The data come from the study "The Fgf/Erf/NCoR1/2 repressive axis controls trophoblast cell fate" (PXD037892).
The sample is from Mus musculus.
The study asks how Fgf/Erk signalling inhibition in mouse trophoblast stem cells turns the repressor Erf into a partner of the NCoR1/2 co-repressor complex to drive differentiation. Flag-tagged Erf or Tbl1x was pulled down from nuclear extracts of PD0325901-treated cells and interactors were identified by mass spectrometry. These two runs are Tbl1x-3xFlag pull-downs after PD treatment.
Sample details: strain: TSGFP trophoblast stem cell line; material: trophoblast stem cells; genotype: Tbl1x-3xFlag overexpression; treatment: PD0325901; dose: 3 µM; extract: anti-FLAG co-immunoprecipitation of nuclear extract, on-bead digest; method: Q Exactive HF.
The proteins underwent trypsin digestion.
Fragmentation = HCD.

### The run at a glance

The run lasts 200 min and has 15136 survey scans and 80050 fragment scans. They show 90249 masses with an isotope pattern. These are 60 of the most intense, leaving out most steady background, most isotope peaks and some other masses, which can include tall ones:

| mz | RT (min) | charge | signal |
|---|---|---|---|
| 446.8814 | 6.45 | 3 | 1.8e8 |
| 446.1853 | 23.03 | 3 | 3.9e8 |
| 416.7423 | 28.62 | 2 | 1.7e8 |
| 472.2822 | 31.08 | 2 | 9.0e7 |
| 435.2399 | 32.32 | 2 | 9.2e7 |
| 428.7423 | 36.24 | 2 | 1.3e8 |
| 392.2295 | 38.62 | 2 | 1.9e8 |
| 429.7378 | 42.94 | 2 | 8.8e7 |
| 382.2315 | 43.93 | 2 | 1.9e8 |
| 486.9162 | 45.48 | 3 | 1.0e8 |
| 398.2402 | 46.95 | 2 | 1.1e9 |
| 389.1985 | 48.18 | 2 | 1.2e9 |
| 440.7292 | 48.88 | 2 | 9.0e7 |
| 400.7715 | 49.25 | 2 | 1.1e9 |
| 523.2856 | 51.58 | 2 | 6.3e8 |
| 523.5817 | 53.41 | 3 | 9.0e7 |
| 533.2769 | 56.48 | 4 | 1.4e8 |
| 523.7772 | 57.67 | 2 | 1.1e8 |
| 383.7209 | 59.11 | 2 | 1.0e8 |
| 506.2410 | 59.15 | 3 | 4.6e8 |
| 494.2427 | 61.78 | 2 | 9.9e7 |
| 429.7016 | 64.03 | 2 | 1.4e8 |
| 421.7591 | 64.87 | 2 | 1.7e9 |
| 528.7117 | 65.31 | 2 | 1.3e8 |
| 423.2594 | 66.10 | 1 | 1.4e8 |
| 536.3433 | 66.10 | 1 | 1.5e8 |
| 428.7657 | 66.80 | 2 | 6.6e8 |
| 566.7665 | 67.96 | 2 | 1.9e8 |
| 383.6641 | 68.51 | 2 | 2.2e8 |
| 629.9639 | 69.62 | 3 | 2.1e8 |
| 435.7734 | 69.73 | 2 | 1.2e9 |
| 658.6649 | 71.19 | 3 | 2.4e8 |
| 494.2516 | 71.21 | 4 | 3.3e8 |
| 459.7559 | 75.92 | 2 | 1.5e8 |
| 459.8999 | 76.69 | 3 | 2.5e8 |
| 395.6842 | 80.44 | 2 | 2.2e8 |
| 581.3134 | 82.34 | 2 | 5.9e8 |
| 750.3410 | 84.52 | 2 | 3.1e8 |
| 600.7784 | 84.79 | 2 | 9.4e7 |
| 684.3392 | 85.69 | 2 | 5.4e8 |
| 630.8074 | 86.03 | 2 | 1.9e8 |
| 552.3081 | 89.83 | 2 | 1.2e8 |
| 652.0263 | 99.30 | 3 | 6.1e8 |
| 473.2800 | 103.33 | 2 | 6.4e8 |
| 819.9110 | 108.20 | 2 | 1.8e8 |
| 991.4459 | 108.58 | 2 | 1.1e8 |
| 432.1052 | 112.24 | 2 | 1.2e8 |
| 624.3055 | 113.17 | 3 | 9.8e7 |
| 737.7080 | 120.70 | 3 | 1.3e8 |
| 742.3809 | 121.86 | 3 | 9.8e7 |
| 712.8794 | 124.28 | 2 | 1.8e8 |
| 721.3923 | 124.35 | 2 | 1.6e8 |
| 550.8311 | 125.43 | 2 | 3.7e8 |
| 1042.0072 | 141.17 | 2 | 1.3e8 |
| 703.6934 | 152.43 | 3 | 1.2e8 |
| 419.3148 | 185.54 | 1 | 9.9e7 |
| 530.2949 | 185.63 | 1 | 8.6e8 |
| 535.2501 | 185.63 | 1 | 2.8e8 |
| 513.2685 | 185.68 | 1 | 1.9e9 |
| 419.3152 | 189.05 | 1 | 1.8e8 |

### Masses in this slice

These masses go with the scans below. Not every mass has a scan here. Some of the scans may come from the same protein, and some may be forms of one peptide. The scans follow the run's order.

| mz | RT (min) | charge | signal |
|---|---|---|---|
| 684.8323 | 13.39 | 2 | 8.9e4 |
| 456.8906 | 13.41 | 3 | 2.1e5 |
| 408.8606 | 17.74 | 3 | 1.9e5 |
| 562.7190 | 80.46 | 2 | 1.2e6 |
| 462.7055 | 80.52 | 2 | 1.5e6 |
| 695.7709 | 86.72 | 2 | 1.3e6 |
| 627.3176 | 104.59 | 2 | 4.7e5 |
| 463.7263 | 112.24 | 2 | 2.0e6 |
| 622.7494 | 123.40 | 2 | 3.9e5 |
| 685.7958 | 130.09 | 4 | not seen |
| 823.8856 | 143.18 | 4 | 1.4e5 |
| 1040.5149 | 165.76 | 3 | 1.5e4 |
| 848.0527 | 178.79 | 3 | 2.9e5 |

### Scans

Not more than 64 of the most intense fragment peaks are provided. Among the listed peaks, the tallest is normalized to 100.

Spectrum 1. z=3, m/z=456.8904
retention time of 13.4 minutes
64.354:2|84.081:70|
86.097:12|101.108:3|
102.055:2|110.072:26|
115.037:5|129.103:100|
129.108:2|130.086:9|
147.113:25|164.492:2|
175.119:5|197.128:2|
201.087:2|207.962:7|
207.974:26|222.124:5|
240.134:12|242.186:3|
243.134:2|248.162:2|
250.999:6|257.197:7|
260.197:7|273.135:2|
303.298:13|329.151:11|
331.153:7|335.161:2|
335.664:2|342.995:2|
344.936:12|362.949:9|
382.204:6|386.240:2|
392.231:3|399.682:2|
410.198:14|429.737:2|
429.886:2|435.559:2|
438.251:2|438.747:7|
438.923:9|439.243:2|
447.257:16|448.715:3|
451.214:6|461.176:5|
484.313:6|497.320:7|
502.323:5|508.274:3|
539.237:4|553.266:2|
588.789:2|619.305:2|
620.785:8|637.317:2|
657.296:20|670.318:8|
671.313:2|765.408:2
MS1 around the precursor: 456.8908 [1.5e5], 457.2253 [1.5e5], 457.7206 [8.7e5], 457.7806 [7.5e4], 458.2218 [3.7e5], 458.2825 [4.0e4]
Likeliest peptide: KAEIEHHEM[Oxidation]TK
Assignment confidence: very high
From: Protein polybromo-1 (Pbrm1, Q8BSQ9)
Peaks accounted for:
ion	m/z
y1	147.113
y2	248.162
y5^2	331.153
y6^2	399.682
y10^2	620.785
y1-18	129.103
y1-17	130.086
y10-64^2	588.789
a1	101.108
prec-64^3	435.559
prec-17^3	451.214
Imm-K-17	84.081
Imm-L/I	86.097
Imm-E	102.055
Imm-H	110.072

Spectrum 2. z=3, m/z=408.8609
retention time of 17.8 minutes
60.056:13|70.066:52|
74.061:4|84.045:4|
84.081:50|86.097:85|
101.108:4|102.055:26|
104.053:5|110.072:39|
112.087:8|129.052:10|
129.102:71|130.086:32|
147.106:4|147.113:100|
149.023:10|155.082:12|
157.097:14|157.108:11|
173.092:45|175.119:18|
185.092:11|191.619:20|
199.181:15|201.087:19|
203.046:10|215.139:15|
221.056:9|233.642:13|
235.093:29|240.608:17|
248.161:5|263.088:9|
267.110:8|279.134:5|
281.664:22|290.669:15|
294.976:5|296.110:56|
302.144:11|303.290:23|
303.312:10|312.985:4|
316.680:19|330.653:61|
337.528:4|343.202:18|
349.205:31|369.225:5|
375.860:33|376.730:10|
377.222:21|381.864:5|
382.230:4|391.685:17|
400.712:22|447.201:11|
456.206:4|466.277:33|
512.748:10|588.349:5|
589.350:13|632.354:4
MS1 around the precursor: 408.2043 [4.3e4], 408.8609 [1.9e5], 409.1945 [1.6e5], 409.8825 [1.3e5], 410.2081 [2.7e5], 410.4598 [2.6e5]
Likeliest peptide: AEIEHHEMTK
Assignment confidence: very high
From: Protein polybromo-1 (Pbrm1, Q8BSQ9)
Peaks accounted for:
ion	m/z
y1	147.113
y1^2	74.061
y2	248.161
y6^2	391.685
y7^2	456.206
y8^2	512.748
b2	201.087
y1-18	129.102
y1-17	130.086
y7-18^2	447.201
a2	173.092
Imm-E-18	84.045
Imm-K-17	84.081
Imm-L/I	86.097
Imm-K	101.108
Imm-E	102.055
Imm-M	104.053
Imm-H	110.072

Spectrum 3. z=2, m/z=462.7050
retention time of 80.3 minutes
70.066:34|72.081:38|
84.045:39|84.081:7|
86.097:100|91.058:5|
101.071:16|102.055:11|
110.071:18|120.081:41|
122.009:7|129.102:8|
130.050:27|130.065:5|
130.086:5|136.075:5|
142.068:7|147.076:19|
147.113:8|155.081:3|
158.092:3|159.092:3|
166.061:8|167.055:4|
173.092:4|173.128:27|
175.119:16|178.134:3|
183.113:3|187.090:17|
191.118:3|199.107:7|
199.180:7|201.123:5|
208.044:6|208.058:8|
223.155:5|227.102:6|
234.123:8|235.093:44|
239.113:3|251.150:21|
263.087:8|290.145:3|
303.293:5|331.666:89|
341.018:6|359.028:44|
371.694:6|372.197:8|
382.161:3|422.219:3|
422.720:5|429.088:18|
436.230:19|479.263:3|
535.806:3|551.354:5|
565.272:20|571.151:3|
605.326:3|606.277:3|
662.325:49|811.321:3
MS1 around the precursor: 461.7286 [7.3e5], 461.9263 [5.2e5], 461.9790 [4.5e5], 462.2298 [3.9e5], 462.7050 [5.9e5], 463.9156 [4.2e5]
Likeliest peptide: LC[Methylthio]PENFR
Assignment confidence: very high
From: Protein polybromo-1 (Pbrm1, Q8BSQ9)
Peaks accounted for:
ion	m/z
y1	175.119
y3	436.230
y4	565.272
y5	662.325
y5^2	331.666
y6	811.321
b2	263.087
y1-17	158.092
a2	235.093
int PE-28	199.107
int PE	227.102
Imm-P	70.066
Imm-E-18	84.045
Imm-L/I	86.097
Imm-E	102.055
Imm-F	120.081

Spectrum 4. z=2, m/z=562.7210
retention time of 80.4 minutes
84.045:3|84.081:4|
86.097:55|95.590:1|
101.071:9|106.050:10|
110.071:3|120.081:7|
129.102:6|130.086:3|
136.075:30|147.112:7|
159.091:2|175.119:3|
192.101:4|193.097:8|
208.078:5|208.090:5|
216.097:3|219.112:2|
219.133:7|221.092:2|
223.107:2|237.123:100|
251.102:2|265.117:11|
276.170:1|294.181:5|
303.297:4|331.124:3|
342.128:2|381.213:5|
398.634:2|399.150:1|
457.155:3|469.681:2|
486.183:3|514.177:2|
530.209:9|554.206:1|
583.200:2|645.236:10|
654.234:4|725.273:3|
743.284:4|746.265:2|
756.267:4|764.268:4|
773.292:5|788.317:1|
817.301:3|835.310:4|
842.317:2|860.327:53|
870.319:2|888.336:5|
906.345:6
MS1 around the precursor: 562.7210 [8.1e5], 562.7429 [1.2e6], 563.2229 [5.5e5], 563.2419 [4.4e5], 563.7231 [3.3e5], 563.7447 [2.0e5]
Likeliest peptide: TYSQDC[Methylthio]SFK
Assignment confidence: very high
From: Protein polybromo-1 (Pbrm1, Q8BSQ9)
Peaks accounted for:
ion	m/z
y1	147.112
y2	294.181
y3	381.213
y4	530.209
y5	645.236
y6	773.292
y7	860.327
b2	265.117
y1-18	129.102
y1-17	130.086
y2-18	276.170
y6-17	756.267
y7-18	842.317
a2	237.123
prec-17^2	554.206
int SQ	216.097
int YS-28	223.107
int YS	251.102
int SQD	331.124
Imm-Q-17	84.045
Imm-K-17	84.081
Imm-Q	101.071
Imm-F	120.081
Imm-Y	136.075

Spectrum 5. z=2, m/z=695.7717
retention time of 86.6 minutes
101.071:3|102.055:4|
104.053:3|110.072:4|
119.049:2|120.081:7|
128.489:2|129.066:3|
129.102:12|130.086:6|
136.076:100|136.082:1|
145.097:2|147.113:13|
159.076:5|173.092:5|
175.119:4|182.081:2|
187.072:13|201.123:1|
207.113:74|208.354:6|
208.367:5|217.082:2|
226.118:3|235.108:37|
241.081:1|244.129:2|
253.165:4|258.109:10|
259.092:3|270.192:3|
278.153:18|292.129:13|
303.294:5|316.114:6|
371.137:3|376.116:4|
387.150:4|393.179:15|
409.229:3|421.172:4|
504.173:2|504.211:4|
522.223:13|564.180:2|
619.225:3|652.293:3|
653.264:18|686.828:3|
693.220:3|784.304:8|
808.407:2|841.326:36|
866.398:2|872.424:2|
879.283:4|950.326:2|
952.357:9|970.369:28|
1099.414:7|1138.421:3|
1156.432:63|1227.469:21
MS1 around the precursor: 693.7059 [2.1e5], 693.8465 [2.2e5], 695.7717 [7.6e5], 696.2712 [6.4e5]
Likeliest peptide: YAGEEGMMEDMK
Assignment confidence: very high
From: Protein polybromo-1 (Pbrm1, Q8BSQ9)
Peaks accounted for:
ion	m/z
y1	147.113
y2	278.153
y3	393.179
y4	522.223
y5	653.264
y6	784.304
y7	841.326
y8	970.369
y9	1099.414
y10	1156.432
y11	1227.469
b2	235.108
b3	292.129
b4	421.172
y1-18	129.102
y1-17	130.086
y4-18	504.211
y8-18	952.357
y10-18	1138.421
a2	207.113
int AG-28	101.071
int AG	129.066
int GE-28	159.076
int GE	187.072
int EE-18	241.081
int AGE	258.109
int EE	259.092
int GEE	316.114
int MED	376.116
int AGEE	387.150
Imm-E	102.055
Imm-M	104.053
Imm-Y	136.076

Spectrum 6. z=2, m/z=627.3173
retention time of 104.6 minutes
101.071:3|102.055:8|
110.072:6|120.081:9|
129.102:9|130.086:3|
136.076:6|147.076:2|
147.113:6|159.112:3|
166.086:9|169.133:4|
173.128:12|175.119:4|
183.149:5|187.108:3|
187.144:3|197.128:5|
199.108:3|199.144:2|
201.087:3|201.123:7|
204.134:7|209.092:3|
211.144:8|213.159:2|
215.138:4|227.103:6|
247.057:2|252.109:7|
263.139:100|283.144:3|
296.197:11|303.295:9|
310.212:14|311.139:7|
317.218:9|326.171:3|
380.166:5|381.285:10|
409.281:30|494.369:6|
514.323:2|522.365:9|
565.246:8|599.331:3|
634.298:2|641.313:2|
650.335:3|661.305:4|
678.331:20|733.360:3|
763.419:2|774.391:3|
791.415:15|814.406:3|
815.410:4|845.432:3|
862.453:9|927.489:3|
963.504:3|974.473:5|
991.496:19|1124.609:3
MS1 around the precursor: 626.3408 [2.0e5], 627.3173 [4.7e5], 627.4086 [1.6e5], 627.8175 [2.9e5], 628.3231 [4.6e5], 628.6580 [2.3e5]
Likeliest peptide: NHQGQLIAEPF
Assignment confidence: very high
From: Protein polybromo-1 (Pbrm1, Q8BSQ9)
Peaks accounted for:
ion	m/z
y1	166.086
y2	263.139
b2	252.109
b3	380.166
b5	565.246
b6	678.331
b7	791.415
b8	862.453
b9	991.496
b6-17	661.305
b7-17	774.391
b8-17	845.432
b9-17	974.473
a6	650.335
a7	763.419
a9	963.504
int EP-28	199.108
int AE	201.087
int EP-18	209.092
int EP	227.103
Imm-Q	101.071
Imm-E	102.055
Imm-H	110.072
Imm-F	120.081

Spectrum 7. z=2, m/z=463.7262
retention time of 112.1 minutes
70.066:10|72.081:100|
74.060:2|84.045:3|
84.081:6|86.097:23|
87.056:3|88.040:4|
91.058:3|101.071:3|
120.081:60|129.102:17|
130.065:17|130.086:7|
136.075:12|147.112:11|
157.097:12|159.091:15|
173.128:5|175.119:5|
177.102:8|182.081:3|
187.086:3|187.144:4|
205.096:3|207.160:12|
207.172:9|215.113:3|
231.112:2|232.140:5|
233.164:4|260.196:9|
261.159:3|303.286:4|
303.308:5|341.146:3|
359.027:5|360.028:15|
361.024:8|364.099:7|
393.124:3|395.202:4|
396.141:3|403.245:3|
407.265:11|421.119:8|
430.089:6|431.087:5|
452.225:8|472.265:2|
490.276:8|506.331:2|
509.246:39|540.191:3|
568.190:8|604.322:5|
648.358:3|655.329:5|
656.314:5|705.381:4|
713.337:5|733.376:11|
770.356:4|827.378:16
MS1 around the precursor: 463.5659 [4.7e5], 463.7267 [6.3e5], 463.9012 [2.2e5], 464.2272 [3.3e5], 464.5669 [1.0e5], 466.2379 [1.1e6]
Likeliest peptide: VGDC[Methylthio]VFIK
Assignment confidence: very high
From: Protein polybromo-1 (Pbrm1, Q8BSQ9)
Peaks accounted for:
ion	m/z
y1	147.112
y2	260.196
y3	407.265
y4	506.331
y5	655.329
y6	770.356
y7	827.378
b2	157.097
b4	421.119
y1-17	130.086
a2	129.102
a4	393.124
int FI-28	233.164
int FI	261.159
int DC[Methylthio]V	364.099
int C[Methylthio]VF	396.141
Imm-V	72.081
Imm-K-17	84.081
Imm-L/I	86.097
Imm-D	88.040
Imm-F	120.081

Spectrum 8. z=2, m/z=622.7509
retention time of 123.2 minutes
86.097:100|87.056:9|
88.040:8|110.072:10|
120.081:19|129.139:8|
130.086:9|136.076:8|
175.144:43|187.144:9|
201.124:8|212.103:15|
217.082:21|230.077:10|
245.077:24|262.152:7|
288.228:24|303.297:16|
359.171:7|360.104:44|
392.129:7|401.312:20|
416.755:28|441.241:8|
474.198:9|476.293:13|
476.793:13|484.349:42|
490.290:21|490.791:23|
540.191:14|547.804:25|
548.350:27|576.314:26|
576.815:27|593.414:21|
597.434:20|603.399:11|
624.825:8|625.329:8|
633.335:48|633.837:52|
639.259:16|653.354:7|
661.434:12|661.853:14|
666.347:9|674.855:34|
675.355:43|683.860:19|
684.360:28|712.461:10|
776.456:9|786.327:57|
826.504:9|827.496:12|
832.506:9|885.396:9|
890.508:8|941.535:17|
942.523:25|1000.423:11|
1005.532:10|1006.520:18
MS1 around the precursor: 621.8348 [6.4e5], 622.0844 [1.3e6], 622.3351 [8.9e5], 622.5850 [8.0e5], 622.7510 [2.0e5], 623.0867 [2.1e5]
Likeliest peptide: DEDVFVC[Methylthio]ESR
Assignment confidence: very high
From: Protein polybromo-1 (Pbrm1, Q8BSQ9)
Peaks accounted for:
ion	m/z
y2	262.152
y4	540.191
y5	639.259
y6	786.327
y7	885.396
y8	1000.423
b2	245.077
b3	360.104
a1	88.040
a2	217.082
Imm-F	120.081

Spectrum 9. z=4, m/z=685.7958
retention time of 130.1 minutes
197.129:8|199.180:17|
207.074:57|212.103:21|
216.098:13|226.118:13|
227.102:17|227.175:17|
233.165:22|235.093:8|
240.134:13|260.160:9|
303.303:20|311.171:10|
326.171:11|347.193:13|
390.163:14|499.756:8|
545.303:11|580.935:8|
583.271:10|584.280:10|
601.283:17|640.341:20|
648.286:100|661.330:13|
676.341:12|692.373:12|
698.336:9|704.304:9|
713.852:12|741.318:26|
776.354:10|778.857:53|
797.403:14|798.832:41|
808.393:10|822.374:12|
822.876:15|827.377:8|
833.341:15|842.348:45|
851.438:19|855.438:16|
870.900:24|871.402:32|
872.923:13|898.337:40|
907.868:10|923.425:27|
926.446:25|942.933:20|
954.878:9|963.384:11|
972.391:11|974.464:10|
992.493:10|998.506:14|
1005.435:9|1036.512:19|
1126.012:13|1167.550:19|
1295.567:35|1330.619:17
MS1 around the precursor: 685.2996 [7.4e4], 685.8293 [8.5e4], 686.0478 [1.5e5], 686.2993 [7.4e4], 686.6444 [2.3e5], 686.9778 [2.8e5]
Likeliest peptide: EKEDVPVEMSN[Deamidated]GEPGC[Methylthio]HYFEQLR
Assignment confidence: very high
From: Protein polybromo-1 (Pbrm1, Q8BSQ9)
Peaks accounted for:
ion	m/z
y4	545.303
y5	692.373
y6	855.438
y7	992.493
y10	1295.567
y10^2	648.286
y12^2	741.318
y13^2	798.832
y14^2	842.348
y15^2	907.868
y16^2	972.391
b5	601.283
b6	698.336
b7	797.403
b8	926.446
y14-18^2	833.341
y16-18^2	963.384
b2-18	240.134
b5-18	583.271
int PVE	326.171

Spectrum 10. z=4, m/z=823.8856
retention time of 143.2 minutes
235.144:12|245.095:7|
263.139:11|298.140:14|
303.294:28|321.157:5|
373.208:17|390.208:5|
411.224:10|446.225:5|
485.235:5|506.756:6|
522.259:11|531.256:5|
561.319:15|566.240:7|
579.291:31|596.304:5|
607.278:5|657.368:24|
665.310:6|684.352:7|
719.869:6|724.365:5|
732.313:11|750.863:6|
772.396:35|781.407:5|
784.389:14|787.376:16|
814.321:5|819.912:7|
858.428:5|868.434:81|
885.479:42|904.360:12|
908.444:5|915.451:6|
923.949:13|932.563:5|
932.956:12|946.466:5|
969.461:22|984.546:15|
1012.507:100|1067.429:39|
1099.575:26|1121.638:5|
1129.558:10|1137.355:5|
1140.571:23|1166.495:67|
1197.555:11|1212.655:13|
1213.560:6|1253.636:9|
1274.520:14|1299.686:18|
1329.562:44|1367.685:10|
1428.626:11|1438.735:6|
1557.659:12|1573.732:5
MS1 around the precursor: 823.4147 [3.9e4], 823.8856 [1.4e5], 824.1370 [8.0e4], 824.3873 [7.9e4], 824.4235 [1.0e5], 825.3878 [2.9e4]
Likeliest peptide: NSMYHVGDYVYVEPAEANLQPHIVC[Methylthio]IER
Assignment confidence: very high
From: Protein polybromo-1 (Pbrm1, Q8BSQ9)
Peaks accounted for:
ion	m/z
y4	566.240
y5	665.310
y7	915.451
y8	1012.507
y8^2	506.756
y9	1140.571
y10	1253.636
y11	1367.685
y11^2	684.352
y12	1438.735
y12^2	719.869
y13^2	784.389
y14^2	819.912
y15^2	868.434
y15^3	579.291
y16^2	932.956
b6	732.313
b8	904.360
b9	1067.429
b10	1166.495
b11	1329.562
b12	1428.626
b13	1557.659
y16-18^2	923.949
int YV-28	235.144
int YV	263.139
int EPA	298.140
int PAEANL	596.304

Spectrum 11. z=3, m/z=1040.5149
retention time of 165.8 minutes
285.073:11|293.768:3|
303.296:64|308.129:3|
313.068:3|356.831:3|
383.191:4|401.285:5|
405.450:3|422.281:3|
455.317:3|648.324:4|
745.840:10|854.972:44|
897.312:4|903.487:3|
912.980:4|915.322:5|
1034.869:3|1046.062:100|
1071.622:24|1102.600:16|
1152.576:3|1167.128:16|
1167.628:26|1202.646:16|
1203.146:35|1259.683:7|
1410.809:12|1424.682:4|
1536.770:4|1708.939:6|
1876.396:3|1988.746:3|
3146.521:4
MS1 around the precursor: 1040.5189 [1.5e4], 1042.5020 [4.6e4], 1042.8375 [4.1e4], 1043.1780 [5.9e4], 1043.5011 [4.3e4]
Likeliest peptide: C[Methylthio]YSDSLAEIPAVDPNSPNKPPLTFDIIR picked at isotope +1
Assignment confidence: high
From: Protein polybromo-1 (Pbrm1, Q8BSQ9)
Peaks accounted for:
ion	m/z
y3	401.285
y9	1071.622
y12	1410.809
y15	1708.939
y15^2	854.972
y19^2	1046.062
y20^2	1102.600
y21^2	1167.128
y22^2	1202.646
b2	313.068
b8	915.322
y16-18^2	903.487
b8-18	897.312
a2	285.073
int PAVD	383.191
y21^2 M+1	1167.628
y22^2 M+1	1203.146

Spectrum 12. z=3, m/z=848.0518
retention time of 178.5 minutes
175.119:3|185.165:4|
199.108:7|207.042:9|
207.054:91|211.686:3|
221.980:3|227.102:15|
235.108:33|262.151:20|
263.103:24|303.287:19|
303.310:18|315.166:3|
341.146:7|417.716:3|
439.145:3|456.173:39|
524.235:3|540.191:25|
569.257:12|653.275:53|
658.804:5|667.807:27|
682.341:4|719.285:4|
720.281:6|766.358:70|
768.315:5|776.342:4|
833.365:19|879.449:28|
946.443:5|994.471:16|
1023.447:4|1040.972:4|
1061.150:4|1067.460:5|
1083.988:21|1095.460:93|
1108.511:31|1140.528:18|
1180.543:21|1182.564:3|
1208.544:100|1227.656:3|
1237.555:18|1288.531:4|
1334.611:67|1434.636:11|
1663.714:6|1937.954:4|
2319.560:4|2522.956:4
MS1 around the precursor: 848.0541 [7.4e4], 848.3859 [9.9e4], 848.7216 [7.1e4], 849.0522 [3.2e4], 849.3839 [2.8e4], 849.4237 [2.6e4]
Likeliest peptide: DFLSC[Methylthio]RPTEIPENDILLC[Methylthio]ESR
Assignment confidence: very high
From: Protein polybromo-1 (Pbrm1, Q8BSQ9)
Peaks accounted for:
ion	m/z
y1	175.119
y2	262.151
y4	540.191
y5	653.275
y6	766.358
y7	879.449
y8	994.471
y9	1108.511
y10	1237.555
y11	1334.611
y11^2	667.807
y18^2	1083.988
y19^2	1140.528
b2	263.103
b6	768.315
b9	1095.460
b10	1208.544
b12	1434.636
b14	1663.714
y11-18^2	658.804
a2	235.108
a9	1067.460
a10	1180.543
int PT	199.108
int PE	227.102
int PEN	341.146
int PEND	456.173
int PENDI	569.257
int PENDIL	682.341

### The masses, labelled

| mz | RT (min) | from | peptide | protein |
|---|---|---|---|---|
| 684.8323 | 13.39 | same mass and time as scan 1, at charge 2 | KAEIEHHEM[Oxidation]TK | Pbrm1 |
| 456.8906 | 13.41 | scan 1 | KAEIEHHEM[Oxidation]TK | Pbrm1 |
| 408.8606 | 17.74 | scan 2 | AEIEHHEMTK | Pbrm1 |
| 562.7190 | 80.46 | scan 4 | TYSQDC[Methylthio]SFK | Pbrm1 |
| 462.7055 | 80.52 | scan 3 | LC[Methylthio]PENFR | Pbrm1 |
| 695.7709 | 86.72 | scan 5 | YAGEEGMMEDMK | Pbrm1 |
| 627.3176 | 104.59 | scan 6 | NHQGQLIAEPF | Pbrm1 |
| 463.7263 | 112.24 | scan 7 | VGDC[Methylthio]VFIK | Pbrm1 |
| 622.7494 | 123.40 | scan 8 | DEDVFVC[Methylthio]ESR | Pbrm1 |
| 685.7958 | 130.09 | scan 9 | EKEDVPVEMSN[Deamidated]GEPGC[Methylthio]HYFEQLR | Pbrm1 |
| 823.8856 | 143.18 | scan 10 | NSMYHVGDYVYVEPAEANLQPHIVC[Methylthio]IER | Pbrm1 |
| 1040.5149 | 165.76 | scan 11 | C[Methylthio]YSDSLAEIPAVDPNSPNKPPLTFDIIR picked at isotope +1 | Pbrm1 |
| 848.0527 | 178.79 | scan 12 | DFLSC[Methylthio]RPTEIPENDILLC[Methylthio]ESR | Pbrm1 |

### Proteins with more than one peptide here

- Scans 1, 2, 3, 4, 5, 6, 7, 8, 9, 10, 11 and 12: 12 peptides of Protein polybromo-1 (Pbrm1, Q8BSQ9). These scans cover residues 284-294, 398-408, 580-591, 799-826, 946-982, 1046-1062, 1130-1152, 1160-1167 and 1240-1260 of its 1634 residues.